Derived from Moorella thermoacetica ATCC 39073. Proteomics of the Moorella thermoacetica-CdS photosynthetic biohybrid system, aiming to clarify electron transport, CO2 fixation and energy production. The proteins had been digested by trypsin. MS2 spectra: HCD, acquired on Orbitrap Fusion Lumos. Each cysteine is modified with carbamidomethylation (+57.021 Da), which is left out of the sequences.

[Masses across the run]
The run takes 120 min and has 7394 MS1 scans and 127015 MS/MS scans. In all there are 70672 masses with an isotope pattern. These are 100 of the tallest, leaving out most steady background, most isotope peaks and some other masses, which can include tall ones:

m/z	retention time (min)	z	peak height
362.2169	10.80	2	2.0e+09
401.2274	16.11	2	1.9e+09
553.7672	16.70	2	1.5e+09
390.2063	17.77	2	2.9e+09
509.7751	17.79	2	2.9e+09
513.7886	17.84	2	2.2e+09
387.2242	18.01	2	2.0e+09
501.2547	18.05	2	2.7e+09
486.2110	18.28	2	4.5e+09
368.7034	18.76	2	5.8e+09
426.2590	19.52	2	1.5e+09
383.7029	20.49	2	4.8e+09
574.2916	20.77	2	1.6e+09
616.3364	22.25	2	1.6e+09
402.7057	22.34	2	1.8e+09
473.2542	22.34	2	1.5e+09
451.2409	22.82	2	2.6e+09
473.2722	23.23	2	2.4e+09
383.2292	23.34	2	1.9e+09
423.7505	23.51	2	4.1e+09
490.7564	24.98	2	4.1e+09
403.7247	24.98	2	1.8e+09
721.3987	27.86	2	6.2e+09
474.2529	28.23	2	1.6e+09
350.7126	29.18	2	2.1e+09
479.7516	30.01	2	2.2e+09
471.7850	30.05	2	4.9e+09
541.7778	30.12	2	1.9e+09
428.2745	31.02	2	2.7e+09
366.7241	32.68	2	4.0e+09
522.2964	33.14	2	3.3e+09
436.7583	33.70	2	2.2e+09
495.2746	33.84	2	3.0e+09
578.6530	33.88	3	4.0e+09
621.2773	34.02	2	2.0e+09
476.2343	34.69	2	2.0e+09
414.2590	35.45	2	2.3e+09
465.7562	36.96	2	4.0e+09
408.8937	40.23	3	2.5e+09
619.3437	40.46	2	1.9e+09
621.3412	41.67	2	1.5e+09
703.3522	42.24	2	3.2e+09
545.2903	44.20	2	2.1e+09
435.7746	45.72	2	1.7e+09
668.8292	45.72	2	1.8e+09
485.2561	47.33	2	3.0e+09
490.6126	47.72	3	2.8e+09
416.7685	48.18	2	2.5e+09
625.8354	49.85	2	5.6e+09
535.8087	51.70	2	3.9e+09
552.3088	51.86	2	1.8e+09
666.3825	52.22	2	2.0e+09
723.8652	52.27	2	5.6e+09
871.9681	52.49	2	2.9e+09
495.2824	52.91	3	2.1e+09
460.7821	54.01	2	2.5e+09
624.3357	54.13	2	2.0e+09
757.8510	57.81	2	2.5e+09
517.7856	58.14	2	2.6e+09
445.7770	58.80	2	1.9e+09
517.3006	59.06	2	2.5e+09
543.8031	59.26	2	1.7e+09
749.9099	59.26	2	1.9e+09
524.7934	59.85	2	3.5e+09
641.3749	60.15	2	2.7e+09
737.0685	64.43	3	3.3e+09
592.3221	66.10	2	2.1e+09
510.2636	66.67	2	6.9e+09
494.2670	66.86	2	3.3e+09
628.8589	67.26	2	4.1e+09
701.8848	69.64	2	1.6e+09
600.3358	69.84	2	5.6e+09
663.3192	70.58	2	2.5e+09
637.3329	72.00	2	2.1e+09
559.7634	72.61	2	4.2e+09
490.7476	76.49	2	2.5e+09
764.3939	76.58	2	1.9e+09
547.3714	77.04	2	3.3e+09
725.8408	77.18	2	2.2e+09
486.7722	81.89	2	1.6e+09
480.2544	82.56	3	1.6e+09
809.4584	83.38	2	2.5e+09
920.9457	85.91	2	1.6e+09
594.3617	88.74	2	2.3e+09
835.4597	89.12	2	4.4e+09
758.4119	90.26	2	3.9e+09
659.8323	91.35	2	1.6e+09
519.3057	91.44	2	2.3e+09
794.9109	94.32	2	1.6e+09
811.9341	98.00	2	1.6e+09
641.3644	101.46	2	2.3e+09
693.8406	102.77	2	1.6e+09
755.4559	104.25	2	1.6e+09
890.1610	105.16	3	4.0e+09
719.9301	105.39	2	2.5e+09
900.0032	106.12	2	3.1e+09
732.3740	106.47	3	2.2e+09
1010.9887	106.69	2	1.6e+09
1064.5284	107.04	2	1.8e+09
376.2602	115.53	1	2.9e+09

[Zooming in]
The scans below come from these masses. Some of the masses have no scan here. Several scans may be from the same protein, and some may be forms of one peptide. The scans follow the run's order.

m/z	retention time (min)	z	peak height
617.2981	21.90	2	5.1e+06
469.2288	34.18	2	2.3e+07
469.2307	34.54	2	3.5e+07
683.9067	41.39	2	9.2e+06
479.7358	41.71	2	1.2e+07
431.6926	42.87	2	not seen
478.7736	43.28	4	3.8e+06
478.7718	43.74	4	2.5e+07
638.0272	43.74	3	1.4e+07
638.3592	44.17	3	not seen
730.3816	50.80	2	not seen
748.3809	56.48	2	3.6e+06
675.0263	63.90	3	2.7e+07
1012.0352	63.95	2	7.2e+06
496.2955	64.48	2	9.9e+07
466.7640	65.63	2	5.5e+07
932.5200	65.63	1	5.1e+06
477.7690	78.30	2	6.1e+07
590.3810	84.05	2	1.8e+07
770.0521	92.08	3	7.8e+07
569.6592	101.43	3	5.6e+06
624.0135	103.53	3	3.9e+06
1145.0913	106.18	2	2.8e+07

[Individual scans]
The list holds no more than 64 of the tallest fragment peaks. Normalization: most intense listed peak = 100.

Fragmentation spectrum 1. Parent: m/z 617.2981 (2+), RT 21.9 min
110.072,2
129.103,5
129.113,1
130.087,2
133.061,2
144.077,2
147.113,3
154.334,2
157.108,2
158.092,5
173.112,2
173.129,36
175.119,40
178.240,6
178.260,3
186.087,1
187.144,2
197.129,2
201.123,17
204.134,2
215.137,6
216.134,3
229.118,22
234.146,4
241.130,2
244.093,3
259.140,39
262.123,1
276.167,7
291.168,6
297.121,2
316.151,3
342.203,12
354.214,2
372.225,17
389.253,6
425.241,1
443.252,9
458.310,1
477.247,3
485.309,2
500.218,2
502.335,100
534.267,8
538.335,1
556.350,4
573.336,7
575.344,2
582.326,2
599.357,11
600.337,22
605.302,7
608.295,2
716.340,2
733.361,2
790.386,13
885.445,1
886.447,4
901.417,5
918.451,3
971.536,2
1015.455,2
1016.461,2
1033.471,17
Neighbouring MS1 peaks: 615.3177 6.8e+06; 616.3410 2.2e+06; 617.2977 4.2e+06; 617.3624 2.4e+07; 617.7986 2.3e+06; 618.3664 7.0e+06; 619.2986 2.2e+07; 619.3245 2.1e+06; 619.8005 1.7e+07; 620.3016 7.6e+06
Peak annotations:
147.113	y_1
204.134	y_2
291.168	y_3
477.247	y_4
534.267	y_5
605.302	y_6
733.361	y_7
790.386	y_8
918.451	y_9
1033.471	y_10
201.123	b_2
316.151	b_3
129.103	y_1-H2O
130.087	y_1-NH3
716.340	y_7-NH3
901.417	y_9-NH3
1015.455	y_10-H2O
173.129	a_2
608.295	precursor-H2O++
Likeliest peptide: TVDQGQAGWSGK, probability 0.99
Source protein: Oxidoreductase FAD/NAD(P)-binding protein (Moth_1169, Q2RJA6)

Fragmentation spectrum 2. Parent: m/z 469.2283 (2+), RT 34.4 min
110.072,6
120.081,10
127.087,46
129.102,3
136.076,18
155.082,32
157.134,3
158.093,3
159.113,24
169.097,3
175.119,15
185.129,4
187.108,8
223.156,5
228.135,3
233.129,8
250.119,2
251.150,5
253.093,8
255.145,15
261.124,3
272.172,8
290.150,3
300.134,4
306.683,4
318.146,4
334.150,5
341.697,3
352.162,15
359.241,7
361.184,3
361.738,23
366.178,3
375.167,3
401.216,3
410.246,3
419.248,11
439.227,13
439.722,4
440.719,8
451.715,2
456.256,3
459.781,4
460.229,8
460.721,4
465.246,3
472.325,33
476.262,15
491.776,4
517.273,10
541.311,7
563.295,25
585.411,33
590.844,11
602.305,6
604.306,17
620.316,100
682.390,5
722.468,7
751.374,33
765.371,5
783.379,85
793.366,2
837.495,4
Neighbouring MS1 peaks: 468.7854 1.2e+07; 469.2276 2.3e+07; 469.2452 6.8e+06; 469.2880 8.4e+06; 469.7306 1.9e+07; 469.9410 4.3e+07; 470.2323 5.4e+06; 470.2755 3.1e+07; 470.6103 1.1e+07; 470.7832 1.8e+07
Peak annotations:
175.119	y_1
272.172	y_2
476.262	y_4
563.295	y_5
620.316	y_6
783.379	y_7
440.719	y_8++
155.082	b_2
318.146	b_3
375.167	b_4
158.093	y_1-NH3
255.145	y_2-NH3
602.305	y_6-H2O
765.371	y_7-H2O
300.134	b_3-H2O
127.087	a_2
290.150	a_3
460.229	precursor-H2O++
460.721	precursor-NH3++
233.129	internal PY-CO
261.124	internal PY
120.081	F immonium
136.076	Y immonium
Likeliest peptide: GPYGSGFPR, probability 0.99
Source protein: Oxidoreductase FAD/NAD(P)-binding protein (Moth_1169, Q2RJA6)
Looks chimeric with: VDHLLALR, 2+, precursor 468.79. Ions: b_3 352.162, y_3 359.241, b_4 465.246, y_4 472.325, y_5 585.411, y_6 722.468, y_7 837.495

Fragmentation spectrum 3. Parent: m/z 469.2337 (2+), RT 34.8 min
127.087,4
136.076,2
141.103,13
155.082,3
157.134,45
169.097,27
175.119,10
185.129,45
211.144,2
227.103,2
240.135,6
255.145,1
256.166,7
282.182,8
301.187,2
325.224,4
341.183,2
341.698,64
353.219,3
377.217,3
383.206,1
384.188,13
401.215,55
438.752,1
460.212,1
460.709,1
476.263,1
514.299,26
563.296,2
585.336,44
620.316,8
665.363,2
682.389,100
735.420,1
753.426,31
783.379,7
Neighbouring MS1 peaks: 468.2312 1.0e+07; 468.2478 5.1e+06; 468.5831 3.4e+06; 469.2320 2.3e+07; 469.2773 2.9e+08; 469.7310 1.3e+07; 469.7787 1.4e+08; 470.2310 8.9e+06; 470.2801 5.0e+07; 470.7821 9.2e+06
Same precursor as scan 2 and at about the same time. Shared peaks include that scan's b_2, y_1, y_4, y_5, y_6 and y_7.
Peak annotations:
175.119	y_1
476.263	y_4
563.296	y_5
620.316	y_6
783.379	y_7
155.082	b_2
255.145	y_2-NH3
127.087	a_2
136.076	Y immonium
Likeliest peptide: GPYGSGFPR, probability 0.90
Source protein: Oxidoreductase FAD/NAD(P)-binding protein (Moth_1169, Q2RJA6)
Looks chimeric with: ALAPAIPER, 2+, precursor 469.28. Ions: b_2 185.129, b_3 256.166, b_4 353.219, y_3 401.215, y_4 514.299, y_5 585.336, y_6 682.389, y_7 753.426

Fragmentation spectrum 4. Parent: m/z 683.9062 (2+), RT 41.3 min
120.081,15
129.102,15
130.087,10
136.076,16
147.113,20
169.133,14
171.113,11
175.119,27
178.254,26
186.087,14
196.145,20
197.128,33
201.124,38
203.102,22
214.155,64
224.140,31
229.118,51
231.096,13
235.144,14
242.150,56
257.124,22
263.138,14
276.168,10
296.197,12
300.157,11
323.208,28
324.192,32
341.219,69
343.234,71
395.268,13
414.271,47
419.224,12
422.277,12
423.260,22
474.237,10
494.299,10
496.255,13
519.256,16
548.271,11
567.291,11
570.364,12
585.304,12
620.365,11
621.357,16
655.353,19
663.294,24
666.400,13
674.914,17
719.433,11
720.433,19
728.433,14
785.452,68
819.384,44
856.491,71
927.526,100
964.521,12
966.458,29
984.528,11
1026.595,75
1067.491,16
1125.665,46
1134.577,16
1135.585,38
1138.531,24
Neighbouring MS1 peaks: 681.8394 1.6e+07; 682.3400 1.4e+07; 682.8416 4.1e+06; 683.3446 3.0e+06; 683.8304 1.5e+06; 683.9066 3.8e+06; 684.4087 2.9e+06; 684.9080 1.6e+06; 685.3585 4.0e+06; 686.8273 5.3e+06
Peak annotations:
147.113	y_1
343.234	y_3
414.271	y_4
570.364	y_6
728.433	y_8
785.452	y_9
856.491	y_10
927.526	y_11
1026.595	y_12
1125.665	y_13
242.150	b_2
341.219	b_3
129.102	y_1-H2O
130.087	y_1-NH3
224.140	b_2-H2O
323.208	b_3-H2O
324.192	b_3-NH3
422.277	b_4-H2O
423.260	b_4-NH3
494.299	b_5-NH3
214.155	a_2
169.133	internal PV-CO
171.113	internal VA
186.087	internal AGG
197.128	internal PV
257.124	internal AAGG
Likeliest peptide: QLVVAAGGTGVAPVK, probability 0.99
Source protein: Oxidoreductase FAD/NAD(P)-binding protein (Moth_1169, Q2RJA6)

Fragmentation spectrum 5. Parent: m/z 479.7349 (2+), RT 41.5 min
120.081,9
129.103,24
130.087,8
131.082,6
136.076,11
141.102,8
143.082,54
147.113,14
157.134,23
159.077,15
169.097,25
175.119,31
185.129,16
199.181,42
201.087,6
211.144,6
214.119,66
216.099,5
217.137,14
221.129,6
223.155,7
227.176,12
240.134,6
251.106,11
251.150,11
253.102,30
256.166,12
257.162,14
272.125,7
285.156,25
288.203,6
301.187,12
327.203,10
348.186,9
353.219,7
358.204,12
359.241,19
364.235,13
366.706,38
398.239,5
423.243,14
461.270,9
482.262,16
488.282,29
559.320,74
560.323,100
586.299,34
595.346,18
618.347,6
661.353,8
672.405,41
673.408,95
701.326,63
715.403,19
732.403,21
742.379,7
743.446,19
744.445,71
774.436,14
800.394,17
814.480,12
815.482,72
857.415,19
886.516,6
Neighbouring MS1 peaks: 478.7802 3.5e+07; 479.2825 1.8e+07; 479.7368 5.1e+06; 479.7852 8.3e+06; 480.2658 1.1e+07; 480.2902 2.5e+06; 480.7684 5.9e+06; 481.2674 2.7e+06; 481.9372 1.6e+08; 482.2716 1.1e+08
Peak annotations:
175.119	y_1
586.299	y_4
701.326	y_5
800.394	y_6
857.415	y_7
159.077	b_2
240.134	b_3-H2O
131.082	a_2
120.081	F immonium
136.076	Y immonium
Likeliest peptide: TGVDYTFR, probability 0.99
Source protein: Oxidoreductase FAD/NAD(P)-binding protein (Moth_1169, Q2RJA6)

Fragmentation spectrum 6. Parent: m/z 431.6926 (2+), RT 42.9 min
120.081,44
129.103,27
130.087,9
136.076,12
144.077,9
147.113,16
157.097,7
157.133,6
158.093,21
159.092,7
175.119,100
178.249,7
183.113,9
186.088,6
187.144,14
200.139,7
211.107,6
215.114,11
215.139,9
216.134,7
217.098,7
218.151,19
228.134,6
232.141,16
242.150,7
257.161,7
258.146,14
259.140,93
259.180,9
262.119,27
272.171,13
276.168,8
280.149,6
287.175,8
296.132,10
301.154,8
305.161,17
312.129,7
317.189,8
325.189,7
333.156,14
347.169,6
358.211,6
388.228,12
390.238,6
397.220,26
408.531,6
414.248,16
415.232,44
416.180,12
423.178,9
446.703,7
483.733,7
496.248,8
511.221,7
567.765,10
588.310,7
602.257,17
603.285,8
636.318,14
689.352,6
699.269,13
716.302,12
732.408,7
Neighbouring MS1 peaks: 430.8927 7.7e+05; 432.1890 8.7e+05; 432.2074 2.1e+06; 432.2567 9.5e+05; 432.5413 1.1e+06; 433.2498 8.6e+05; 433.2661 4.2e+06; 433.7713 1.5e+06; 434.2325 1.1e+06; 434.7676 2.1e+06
Peak annotations: -
Likeliest peptide: no peptide assigned

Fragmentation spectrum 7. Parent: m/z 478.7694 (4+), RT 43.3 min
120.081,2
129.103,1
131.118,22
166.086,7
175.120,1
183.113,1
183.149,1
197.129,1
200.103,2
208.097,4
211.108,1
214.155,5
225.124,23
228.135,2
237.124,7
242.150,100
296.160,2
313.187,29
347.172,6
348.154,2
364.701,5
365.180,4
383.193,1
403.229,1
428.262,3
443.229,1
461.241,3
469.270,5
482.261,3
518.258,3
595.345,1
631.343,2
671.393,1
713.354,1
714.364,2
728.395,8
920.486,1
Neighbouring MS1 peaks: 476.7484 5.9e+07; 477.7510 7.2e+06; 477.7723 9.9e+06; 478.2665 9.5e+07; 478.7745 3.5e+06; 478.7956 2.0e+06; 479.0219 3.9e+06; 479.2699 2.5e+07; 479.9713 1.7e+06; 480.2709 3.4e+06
Peak annotations:
175.120	y_1
920.486	y_8
631.343	b_12++
183.113	b_2-H2O
Likeliest peptide: VTTALHQLKPGDTVYLR, probability 0.60
Source protein: Oxidoreductase FAD/NAD(P)-binding protein (Moth_1169, Q2RJA6), if the peptide is right

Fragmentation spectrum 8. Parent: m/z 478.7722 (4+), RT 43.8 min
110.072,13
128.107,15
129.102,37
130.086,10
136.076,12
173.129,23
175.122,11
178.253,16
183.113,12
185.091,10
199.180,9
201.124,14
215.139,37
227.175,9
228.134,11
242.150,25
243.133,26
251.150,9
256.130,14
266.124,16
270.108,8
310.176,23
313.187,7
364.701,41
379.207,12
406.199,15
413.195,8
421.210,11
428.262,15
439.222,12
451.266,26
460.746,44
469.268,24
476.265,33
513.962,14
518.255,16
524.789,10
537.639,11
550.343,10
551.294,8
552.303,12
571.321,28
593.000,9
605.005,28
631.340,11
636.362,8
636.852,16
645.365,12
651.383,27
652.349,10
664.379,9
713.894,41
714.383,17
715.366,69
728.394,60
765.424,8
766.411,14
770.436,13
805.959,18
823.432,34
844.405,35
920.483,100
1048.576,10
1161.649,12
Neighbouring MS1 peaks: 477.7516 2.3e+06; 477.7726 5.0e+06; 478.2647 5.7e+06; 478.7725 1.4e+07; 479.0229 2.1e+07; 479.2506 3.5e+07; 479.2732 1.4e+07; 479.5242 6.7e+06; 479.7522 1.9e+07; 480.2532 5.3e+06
Peak annotations:
175.122	y_1
451.266	y_3
651.383	y_5
766.411	y_6
823.432	y_7
920.483	y_8
460.746	y_8++
1048.576	y_9
524.789	y_9++
645.365	y_11++
713.894	y_12++
476.265	y_12+++
770.436	y_13++
513.962	y_13+++
805.959	y_14++
537.639	y_14+++
571.321	y_15+++
605.005	y_16+++
201.124	b_2
636.362	y_11-H2O++
636.852	y_11-NH3++
183.113	b_2-H2O
173.129	a_2
242.150	internal QL
251.150	internal LH
266.124	internal HQ
270.108	internal PGD
379.207	internal LHQ
110.072	H immonium
136.076	Y immonium
Likeliest peptide: VTTALHQLKPGDTVYLR, probability 0.99
Source protein: Oxidoreductase FAD/NAD(P)-binding protein (Moth_1169, Q2RJA6)
Looks chimeric with: LEYIEYK, 2+, precursor 479.25. Ions: b_2 243.133, y_2 310.176, b_3 406.199, y_3 439.222, y_4 552.303, y_5 715.366, y_6 844.405

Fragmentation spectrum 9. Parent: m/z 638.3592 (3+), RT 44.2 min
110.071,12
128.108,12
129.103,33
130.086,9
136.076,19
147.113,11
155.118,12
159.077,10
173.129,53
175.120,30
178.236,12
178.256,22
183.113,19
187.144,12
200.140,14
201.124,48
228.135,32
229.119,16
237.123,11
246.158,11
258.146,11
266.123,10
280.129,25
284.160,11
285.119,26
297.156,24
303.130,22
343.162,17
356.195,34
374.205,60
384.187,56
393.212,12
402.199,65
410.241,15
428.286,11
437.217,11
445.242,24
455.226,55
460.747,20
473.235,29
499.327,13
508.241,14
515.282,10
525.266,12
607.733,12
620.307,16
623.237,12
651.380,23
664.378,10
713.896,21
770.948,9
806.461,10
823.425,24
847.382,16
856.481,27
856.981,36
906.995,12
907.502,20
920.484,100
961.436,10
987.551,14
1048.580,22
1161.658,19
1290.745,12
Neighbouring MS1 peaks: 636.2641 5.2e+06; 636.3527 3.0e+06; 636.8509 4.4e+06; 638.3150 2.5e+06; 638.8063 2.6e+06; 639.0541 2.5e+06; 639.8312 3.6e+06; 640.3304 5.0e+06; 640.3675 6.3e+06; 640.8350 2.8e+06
Peak annotations:
175.120	y_1
651.380	y_5
823.425	y_7
920.484	y_8
460.747	y_8++
1048.580	y_9
1161.658	y_10
713.896	y_12++
856.481	y_15++
906.995	y_16++
201.124	b_2
183.113	b_2-H2O
284.160	b_3-H2O
173.129	a_2
110.071	H immonium
136.076	Y immonium
856.981	y_15++ isotope
907.502	y_16++ isotope
Likeliest peptide: VTTALHQLKPGDTVYLR at M+1, probability 0.99
Source protein: Oxidoreductase FAD/NAD(P)-binding protein (Moth_1169, Q2RJA6)

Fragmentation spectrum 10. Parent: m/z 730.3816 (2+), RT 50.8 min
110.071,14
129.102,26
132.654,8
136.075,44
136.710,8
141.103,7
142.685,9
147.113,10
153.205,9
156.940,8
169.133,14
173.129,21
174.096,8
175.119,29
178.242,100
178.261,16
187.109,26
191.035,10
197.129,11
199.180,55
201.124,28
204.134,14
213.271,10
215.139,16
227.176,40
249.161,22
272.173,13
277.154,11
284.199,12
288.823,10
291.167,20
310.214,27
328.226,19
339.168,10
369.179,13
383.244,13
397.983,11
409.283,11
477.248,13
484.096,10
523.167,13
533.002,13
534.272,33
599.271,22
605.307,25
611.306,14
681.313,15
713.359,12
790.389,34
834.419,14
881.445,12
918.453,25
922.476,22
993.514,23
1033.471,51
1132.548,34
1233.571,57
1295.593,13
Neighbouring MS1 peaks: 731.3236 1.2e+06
Relative to scan 1, this peptide measures about 226.17 Da heavier. Shared peaks include scan 1's y_2, y_3, y_4, y_5, y_6, y_8, y_9 and y_10.
Peak annotations:
147.113	y_1
204.134	y_2
291.167	y_3
477.248	y_4
534.272	y_5
605.307	y_6
790.389	y_8
918.453	y_9
1033.471	y_10
1132.548	y_11
1233.571	y_12
227.176	b_2
328.226	b_3
129.102	y_1-H2O
187.109	y_2-NH3
310.214	b_3-H2O
409.283	b_4-H2O
199.180	a_2
173.129	internal TV-CO
197.129	internal LT-H2O
201.124	internal TV
215.139	internal LT
Likeliest peptide: ILTVDQGQAGWSGK, probability 0.99
Source protein: Oxidoreductase FAD/NAD(P)-binding protein (Moth_1169, Q2RJA6)

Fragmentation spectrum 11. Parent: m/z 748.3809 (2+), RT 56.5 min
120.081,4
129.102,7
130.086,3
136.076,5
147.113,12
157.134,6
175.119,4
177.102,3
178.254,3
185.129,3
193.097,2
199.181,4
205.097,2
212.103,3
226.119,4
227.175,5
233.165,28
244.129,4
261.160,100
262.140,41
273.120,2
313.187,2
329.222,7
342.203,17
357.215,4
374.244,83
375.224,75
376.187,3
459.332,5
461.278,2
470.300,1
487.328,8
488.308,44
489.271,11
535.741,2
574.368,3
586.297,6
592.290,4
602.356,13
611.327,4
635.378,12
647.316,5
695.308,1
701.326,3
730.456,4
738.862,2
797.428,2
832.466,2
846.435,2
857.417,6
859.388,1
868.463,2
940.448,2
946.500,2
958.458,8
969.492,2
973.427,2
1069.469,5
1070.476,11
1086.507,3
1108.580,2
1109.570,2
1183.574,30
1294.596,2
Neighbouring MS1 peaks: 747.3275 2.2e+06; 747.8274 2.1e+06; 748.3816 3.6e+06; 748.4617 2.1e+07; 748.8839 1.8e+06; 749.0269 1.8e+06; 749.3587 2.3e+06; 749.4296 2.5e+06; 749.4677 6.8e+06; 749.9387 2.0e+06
Relative to scan 5, the neutral mass is about 537.29 Da heavier. The peaks in common include that scan's y_1, y_4, y_5 and y_7.
Peak annotations:
175.119	y_1
586.297	y_4
701.326	y_5
857.417	y_7
958.458	y_8
1183.574	y_10
592.290	y_10++
185.129	b_2
313.187	b_3
940.448	y_8-H2O
1294.596	y_11-NH3
647.316	y_11-H2O++
157.134	a_2
120.081	F immonium
136.076	Y immonium
Likeliest peptide: AIQPQTGVDYTFR, probability 0.90
Source protein: Oxidoreductase FAD/NAD(P)-binding protein (Moth_1169, Q2RJA6)

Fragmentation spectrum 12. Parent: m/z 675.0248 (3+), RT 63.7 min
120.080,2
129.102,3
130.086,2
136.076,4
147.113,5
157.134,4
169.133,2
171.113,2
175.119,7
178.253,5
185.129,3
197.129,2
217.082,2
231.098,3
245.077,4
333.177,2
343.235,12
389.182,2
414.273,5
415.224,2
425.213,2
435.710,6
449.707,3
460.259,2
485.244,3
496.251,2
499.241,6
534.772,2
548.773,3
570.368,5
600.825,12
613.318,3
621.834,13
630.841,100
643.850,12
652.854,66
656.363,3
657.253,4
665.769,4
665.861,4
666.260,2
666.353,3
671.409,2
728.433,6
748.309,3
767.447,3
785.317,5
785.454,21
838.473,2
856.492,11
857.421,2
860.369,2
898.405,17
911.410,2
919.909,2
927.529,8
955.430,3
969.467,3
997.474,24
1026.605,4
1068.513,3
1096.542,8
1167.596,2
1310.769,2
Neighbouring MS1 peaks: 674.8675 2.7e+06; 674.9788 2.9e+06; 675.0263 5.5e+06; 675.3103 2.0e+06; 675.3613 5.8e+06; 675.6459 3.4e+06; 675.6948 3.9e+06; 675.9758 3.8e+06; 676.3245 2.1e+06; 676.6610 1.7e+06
Compared with scan 4, this peptide measures about 656.25 Da heavier. Recurring here: that scan's y_3, y_4, y_6, y_8, y_9, y_10, y_11 and y_12. Shifted by that mass: scan 4's b_2 to 898.405 (b_8 here), b_3 to 997.474 (b_9 here).
Peak annotations:
147.113	y_1
343.235	y_3
414.273	y_4
570.368	y_6
671.409	y_7
728.433	y_8
785.454	y_9
856.492	y_10
927.529	y_11
1026.605	y_12
245.077	b_2
785.317	b_7
898.405	b_8
449.707	b_8++
997.474	b_9
499.241	b_9++
1096.542	b_10
548.773	b_10++
129.102	y_1-H2O
130.086	y_1-NH3
767.447	y_9-H2O
838.473	y_10-H2O
217.082	a_2
120.080	F immonium
Likeliest peptide: DEFAGHQLVVAAGGTGVAPVK, probability 0.99
Source protein: Oxidoreductase FAD/NAD(P)-binding protein (Moth_1169, Q2RJA6)

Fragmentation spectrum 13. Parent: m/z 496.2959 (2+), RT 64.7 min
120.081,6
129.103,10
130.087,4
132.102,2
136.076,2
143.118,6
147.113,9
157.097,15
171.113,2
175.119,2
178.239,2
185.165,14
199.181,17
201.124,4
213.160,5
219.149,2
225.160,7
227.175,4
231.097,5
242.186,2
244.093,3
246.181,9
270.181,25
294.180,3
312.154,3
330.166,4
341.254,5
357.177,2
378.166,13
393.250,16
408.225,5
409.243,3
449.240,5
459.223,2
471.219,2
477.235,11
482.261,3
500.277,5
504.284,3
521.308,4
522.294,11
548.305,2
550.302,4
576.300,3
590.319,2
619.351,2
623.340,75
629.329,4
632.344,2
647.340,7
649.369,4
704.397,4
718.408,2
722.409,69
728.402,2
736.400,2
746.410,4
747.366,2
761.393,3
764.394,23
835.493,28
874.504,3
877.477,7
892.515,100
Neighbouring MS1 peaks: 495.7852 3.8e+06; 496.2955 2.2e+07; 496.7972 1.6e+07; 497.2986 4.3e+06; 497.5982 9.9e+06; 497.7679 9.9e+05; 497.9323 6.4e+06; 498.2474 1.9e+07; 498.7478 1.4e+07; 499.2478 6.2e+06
Peak annotations:
147.113	y_1
246.181	y_2
393.250	y_3
522.294	y_4
623.340	y_5
722.409	y_6
835.493	y_7
892.515	y_8
157.097	b_2
270.181	b_3
746.410	b_7
130.087	y_1-NH3
504.284	y_4-H2O
704.397	y_6-H2O
409.243	y_7-H2O++
874.504	y_8-H2O
728.402	b_7-H2O
129.103	a_2
242.186	a_3
143.118	internal GL-CO
171.113	internal GL
185.165	internal LV-CO
201.124	internal VT
213.160	internal LV
231.097	internal TE
312.154	internal VTE-H2O
330.166	internal VTE
378.166	internal TEF
477.235	internal VTEF
120.081	F immonium
Likeliest peptide: VGLVTEFVK, probability 0.99
Source protein: Oxidoreductase FAD/NAD(P)-binding protein (Moth_1169, Q2RJA6)

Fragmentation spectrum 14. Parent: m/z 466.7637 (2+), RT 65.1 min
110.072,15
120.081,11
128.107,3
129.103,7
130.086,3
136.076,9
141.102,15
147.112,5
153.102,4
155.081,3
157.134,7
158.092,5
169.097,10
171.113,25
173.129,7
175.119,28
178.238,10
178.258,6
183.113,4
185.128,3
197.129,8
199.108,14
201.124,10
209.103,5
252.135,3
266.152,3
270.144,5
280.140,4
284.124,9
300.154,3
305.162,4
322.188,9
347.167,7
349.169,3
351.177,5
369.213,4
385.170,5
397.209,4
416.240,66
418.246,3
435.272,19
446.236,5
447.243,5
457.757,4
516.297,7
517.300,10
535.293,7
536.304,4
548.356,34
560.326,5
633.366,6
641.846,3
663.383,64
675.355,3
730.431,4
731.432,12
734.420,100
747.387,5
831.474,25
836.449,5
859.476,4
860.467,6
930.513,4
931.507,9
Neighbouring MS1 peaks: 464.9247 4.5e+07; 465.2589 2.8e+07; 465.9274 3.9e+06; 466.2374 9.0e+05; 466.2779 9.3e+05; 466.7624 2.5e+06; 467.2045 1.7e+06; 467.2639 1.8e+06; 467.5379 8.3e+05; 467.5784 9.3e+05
Peak annotations:
175.119	y_1
322.188	y_2
435.272	y_3
548.356	y_4
663.383	y_5
734.420	y_6
831.474	y_7
416.240	y_7++
199.108	b_2
270.144	b_3
385.170	b_4
158.092	y_1-NH3
305.162	y_2-NH3
418.246	y_3-NH3
252.135	b_3-H2O
171.113	a_2
457.757	precursor-H2O++
141.102	internal PA-CO
169.097	internal PA
284.124	internal PAD
300.154	internal ADI
397.209	internal PADI
120.081	F immonium
Likeliest peptide: TPADILFR, probability 0.99
Source protein: Oxidoreductase FAD/NAD(P)-binding protein (Moth_1169, Q2RJA6)

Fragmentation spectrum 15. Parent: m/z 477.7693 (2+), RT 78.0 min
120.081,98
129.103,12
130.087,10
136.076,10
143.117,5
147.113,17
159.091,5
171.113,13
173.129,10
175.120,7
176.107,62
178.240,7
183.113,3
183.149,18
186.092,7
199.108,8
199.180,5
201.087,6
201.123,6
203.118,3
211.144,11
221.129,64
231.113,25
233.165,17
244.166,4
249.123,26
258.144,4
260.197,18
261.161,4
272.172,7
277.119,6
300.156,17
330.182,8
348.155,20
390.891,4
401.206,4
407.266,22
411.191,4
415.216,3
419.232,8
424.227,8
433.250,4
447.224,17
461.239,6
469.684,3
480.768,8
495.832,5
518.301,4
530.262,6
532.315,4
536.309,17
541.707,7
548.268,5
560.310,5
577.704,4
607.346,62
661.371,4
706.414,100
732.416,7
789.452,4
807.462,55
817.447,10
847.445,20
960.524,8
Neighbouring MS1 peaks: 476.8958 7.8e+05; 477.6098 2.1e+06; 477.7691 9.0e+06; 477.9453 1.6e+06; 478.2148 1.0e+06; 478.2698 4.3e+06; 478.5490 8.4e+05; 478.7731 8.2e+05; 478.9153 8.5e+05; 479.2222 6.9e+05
Peak annotations:
147.113	y_1
260.197	y_2
407.266	y_3
536.309	y_4
607.346	y_5
706.414	y_6
807.462	y_7
249.123	b_2
419.232	b_4
548.268	b_5
129.103	y_1-H2O
130.087	y_1-NH3
518.301	y_4-H2O
789.452	y_7-H2O
231.113	b_2-H2O
330.182	b_3-H2O
530.262	b_5-H2O
221.129	a_2
143.117	internal VA-CO
171.113	internal VA
173.129	internal TV-CO
183.113	internal TV-H2O
201.087	internal AE
201.123	internal TV
233.165	internal FI-CO
261.161	internal FI
277.119	internal EF
300.156	internal VAE
348.155	internal AEF
401.206	internal TVAE
447.224	internal VAEF
461.239	internal AEFI
120.081	F immonium
Likeliest peptide: FTVAEFIK, probability 0.99
Source protein: Oxidoreductase FAD/NAD(P)-binding protein (Moth_1169, Q2RJA6)

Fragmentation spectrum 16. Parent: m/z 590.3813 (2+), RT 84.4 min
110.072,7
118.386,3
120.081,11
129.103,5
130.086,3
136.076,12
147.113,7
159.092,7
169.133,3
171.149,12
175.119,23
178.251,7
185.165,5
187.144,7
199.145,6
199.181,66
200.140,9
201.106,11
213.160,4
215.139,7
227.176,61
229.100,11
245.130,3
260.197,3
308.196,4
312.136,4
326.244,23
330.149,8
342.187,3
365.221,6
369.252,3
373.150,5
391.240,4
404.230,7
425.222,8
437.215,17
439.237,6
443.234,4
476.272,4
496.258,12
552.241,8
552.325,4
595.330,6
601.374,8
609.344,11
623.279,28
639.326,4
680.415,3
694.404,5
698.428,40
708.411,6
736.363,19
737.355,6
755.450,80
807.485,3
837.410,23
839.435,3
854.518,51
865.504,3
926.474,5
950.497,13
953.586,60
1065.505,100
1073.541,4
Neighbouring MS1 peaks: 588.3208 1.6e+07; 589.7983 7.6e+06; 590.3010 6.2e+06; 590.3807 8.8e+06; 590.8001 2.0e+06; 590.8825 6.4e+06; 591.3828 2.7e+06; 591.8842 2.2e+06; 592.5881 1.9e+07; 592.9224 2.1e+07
Peak annotations:
147.113	y_1
260.197	y_2
391.240	y_3
601.374	y_5
698.428	y_6
755.450	y_7
854.518	y_8
953.586	y_9
227.176	b_2
326.244	b_3
129.103	y_1-H2O
130.086	y_1-NH3
199.181	a_2
171.149	internal VV-CO
185.165	internal IV-CO
199.145	internal VV
213.160	internal IV
245.130	internal LM
308.196	internal PPL
342.187	internal PLM
365.221	internal GPPL
369.252	internal IVVG
439.237	internal PPLM
552.325	internal PPLMI
Likeliest peptide: IIVVGPPLMIK, probability 0.99
Source protein: Oxidoreductase FAD/NAD(P)-binding protein (Moth_1169, Q2RJA6)

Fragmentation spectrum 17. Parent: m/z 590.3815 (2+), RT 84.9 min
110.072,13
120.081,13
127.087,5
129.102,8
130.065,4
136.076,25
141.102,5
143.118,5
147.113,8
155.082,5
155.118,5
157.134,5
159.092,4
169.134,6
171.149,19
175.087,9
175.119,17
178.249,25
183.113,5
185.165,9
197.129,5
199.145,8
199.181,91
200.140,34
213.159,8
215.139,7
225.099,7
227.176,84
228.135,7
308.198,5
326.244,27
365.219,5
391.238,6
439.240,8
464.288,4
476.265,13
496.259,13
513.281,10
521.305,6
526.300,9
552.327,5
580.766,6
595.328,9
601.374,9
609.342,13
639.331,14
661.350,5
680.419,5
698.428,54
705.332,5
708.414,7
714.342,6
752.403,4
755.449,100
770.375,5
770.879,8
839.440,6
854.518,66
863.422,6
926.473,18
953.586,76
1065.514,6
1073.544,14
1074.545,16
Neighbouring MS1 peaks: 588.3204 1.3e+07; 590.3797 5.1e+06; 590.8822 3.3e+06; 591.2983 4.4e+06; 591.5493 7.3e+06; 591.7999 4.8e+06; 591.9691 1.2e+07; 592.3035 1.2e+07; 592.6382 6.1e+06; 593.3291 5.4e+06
The same precursor as scan 16 and at about the same time. Recurring here: scan 16's b_3, y_1, y_3, y_5, y_6, y_7, y_8 and y_9.
Peak annotations:
147.113	y_1
391.238	y_3
601.374	y_5
698.428	y_6
755.449	y_7
854.518	y_8
953.586	y_9
227.176	b_2
326.244	b_3
129.102	y_1-H2O
199.181	a_2
127.087	internal GP-CO
155.082	internal GP
171.149	internal VV-CO
185.165	internal IV-CO
199.145	internal VV
213.159	internal IV
308.198	internal PPL
365.219	internal GPPL
439.240	internal PPLM
Likeliest peptide: IIVVGPPLMIK, probability 0.99
Source protein: Oxidoreductase FAD/NAD(P)-binding protein (Moth_1169, Q2RJA6)

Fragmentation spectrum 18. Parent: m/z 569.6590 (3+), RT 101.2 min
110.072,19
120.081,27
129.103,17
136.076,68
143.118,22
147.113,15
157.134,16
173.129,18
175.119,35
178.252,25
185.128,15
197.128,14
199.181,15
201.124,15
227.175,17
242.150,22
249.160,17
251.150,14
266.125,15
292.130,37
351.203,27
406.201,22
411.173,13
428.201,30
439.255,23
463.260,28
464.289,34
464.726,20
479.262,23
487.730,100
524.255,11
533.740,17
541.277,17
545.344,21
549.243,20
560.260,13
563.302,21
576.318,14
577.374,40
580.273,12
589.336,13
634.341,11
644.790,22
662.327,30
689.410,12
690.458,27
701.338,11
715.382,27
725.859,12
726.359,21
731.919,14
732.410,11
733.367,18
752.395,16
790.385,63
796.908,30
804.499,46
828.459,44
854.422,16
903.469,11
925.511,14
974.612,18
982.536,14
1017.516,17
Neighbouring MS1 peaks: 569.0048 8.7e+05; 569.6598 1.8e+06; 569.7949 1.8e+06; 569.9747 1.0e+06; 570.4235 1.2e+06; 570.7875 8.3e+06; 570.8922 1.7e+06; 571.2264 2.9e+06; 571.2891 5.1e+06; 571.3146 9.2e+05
Peak annotations:
147.113	y_1
351.203	y_3
464.289	y_4
577.374	y_5
690.458	y_6
804.499	y_7
974.612	y_9
266.125	b_3
549.243	b_6
662.327	b_7
733.367	b_8
790.385	b_9
903.469	b_10
1017.516	b_11
129.103	y_1-H2O
242.150	internal LAG
110.072	H immonium
120.081	F immonium
Likeliest peptide: AGHPGELAGLNLLLGFK, probability 0.99
Source protein: Oxidoreductase FAD/NAD(P)-binding protein (Moth_1169, Q2RJA6)

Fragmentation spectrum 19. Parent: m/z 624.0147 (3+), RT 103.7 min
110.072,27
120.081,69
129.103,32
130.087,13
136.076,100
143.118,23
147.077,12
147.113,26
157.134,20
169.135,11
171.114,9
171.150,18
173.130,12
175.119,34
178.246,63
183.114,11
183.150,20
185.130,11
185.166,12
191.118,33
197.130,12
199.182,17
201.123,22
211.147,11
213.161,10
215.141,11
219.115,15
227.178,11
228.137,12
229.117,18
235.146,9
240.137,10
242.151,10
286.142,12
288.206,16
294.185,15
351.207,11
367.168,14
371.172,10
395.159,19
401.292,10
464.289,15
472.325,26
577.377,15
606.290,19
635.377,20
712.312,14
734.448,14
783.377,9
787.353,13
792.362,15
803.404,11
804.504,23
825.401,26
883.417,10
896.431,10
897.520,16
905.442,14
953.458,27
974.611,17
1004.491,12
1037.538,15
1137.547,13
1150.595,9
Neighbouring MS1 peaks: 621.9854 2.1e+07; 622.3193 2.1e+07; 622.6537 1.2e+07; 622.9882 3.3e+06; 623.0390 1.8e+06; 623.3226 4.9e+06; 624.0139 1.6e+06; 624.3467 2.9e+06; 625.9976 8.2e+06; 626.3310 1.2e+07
Compared with scan 18, the neutral mass is about 163.07 Da heavier. Shared peaks include scan 18's y_1, y_3, y_4, y_5, y_7 and y_9. Shifted by that mass: scan 18's b_6 to 712.312 (b_7 here), b_7 to 825.401 (b_8 here), b_8 to 896.431 (b_9 here), b_9 to 953.458 (b_10 here).
Peak annotations:
147.113	y_1
294.185	y_2
351.207	y_3
464.289	y_4
577.377	y_5
804.504	y_7
974.611	y_9
712.312	b_7
825.401	b_8
896.431	b_9
953.458	b_10
129.103	y_1-H2O
130.087	y_1-NH3
242.151	internal LAG
110.072	H immonium
120.081	F immonium
136.076	Y immonium
Likeliest peptide: YAGHPGELAGLNLLLGFK, probability 0.99
Source protein: Oxidoreductase FAD/NAD(P)-binding protein (Moth_1169, Q2RJA6)

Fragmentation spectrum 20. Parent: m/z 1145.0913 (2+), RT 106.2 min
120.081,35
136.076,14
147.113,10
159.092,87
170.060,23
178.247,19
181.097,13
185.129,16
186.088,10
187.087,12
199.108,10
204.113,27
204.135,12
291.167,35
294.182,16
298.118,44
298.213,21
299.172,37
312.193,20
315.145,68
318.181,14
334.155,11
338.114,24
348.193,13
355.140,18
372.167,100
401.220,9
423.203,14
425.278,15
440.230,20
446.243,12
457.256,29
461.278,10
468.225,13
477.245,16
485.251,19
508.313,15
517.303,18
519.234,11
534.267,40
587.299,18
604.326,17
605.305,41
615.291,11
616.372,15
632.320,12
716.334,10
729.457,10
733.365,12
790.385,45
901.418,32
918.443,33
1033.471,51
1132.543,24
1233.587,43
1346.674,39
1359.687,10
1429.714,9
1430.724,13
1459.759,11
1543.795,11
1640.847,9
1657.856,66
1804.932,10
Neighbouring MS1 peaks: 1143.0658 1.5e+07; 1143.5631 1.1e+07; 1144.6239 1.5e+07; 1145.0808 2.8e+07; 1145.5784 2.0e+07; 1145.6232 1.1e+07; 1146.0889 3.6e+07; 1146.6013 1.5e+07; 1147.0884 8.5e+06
Relative to scan 10, the neutral mass is about 829.42 Da heavier. Recurring here: that scan's y_4, y_5, y_6, y_8, y_9, y_10, y_11 and y_12.
Peak annotations:
147.113	y_1
204.135	y_2
291.167	y_3
477.245	y_4
534.267	y_5
605.305	y_6
733.365	y_7
790.385	y_8
918.443	y_9
1033.471	y_10
1132.543	y_11
1233.587	y_12
1346.674	y_13
1459.759	y_14
1657.856	y_16
1804.932	y_17
315.145	b_2
372.167	b_3
485.251	b_4
632.320	b_5
587.299	y_6-H2O
716.334	y_7-NH3
901.418	y_9-NH3
298.118	b_2-NH3
355.140	b_3-NH3
468.225	b_4-NH3
615.291	b_5-NH3
457.256	a_4
604.326	a_5
181.097	internal PT-H2O
186.088	internal QG
199.108	internal PT
294.182	internal PTI-H2O
299.172	internal QGL
312.193	internal PTI
318.181	internal GLF
425.278	internal PTIL
446.243	internal QGLF
120.081	F immonium
159.092	W immonium
Likeliest peptide: WQGLFPTILTVDQGQAGWSGK, probability 0.99
Source protein: Oxidoreductase FAD/NAD(P)-binding protein (Moth_1169, Q2RJA6)
Looks chimeric with: LALYLTALAENQEELVQEIK, 2+, precursor 1144.63. Ions: b_2 185.129, b_3 298.213, b_4 461.278, y_4 517.303, y_6 729.457, y_12 1429.714

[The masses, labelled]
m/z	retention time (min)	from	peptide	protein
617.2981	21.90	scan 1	TVDQGQAGWSGK	Oxidoreductase FAD/NAD(P)-binding protein (Q2RJA6)
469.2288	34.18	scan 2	GPYGSGFPR	Oxidoreductase FAD/NAD(P)-binding protein (Q2RJA6)
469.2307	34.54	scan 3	GPYGSGFPR	Oxidoreductase FAD/NAD(P)-binding protein (Q2RJA6)
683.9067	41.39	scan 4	QLVVAAGGTGVAPVK	Oxidoreductase FAD/NAD(P)-binding protein (Q2RJA6)
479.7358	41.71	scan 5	TGVDYTFR	Oxidoreductase FAD/NAD(P)-binding protein (Q2RJA6)
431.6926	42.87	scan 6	unknown	-
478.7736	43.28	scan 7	VTTALHQLKPGDTVYLR (uncertain)	Oxidoreductase FAD/NAD(P)-binding protein (Q2RJA6), if the peptide is right
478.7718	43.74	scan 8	VTTALHQLKPGDTVYLR	Oxidoreductase FAD/NAD(P)-binding protein (Q2RJA6)
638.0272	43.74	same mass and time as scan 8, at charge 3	VTTALHQLKPGDTVYLR	Oxidoreductase FAD/NAD(P)-binding protein (Q2RJA6)
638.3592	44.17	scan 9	VTTALHQLKPGDTVYLR at M+1	Oxidoreductase FAD/NAD(P)-binding protein (Q2RJA6)
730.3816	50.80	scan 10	ILTVDQGQAGWSGK	Oxidoreductase FAD/NAD(P)-binding protein (Q2RJA6)
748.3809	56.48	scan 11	AIQPQTGVDYTFR	Oxidoreductase FAD/NAD(P)-binding protein (Q2RJA6)
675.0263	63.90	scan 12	DEFAGHQLVVAAGGTGVAPVK	Oxidoreductase FAD/NAD(P)-binding protein (Q2RJA6)
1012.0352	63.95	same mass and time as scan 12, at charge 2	DEFAGHQLVVAAGGTGVAPVK	Oxidoreductase FAD/NAD(P)-binding protein (Q2RJA6)
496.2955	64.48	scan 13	VGLVTEFVK	Oxidoreductase FAD/NAD(P)-binding protein (Q2RJA6)
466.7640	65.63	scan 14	TPADILFR	Oxidoreductase FAD/NAD(P)-binding protein (Q2RJA6)
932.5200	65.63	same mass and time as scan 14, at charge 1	TPADILFR	Oxidoreductase FAD/NAD(P)-binding protein (Q2RJA6)
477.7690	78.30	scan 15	FTVAEFIK	Oxidoreductase FAD/NAD(P)-binding protein (Q2RJA6)
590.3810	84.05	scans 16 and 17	IIVVGPPLMIK	Oxidoreductase FAD/NAD(P)-binding protein (Q2RJA6)
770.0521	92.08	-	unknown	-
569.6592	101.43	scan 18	AGHPGELAGLNLLLGFK	Oxidoreductase FAD/NAD(P)-binding protein (Q2RJA6)
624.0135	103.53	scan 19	YAGHPGELAGLNLLLGFK	Oxidoreductase FAD/NAD(P)-binding protein (Q2RJA6)
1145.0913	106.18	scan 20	WQGLFPTILTVDQGQAGWSGK	Oxidoreductase FAD/NAD(P)-binding protein (Q2RJA6)

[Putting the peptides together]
- Scans 1, 2, 3, 4, 5, 8, 9, 10, 11, 12, 13, 14, 15, 16, 17, 18, 19 and 20: 15 peptides of Oxidoreductase FAD/NAD(P)-binding protein (Moth_1169, Q2RJA6). These scans cover residues 19-31, 76-122, 128-153, 159-188 and 198-216 of its 266 residues. Scan 7 may belong here too.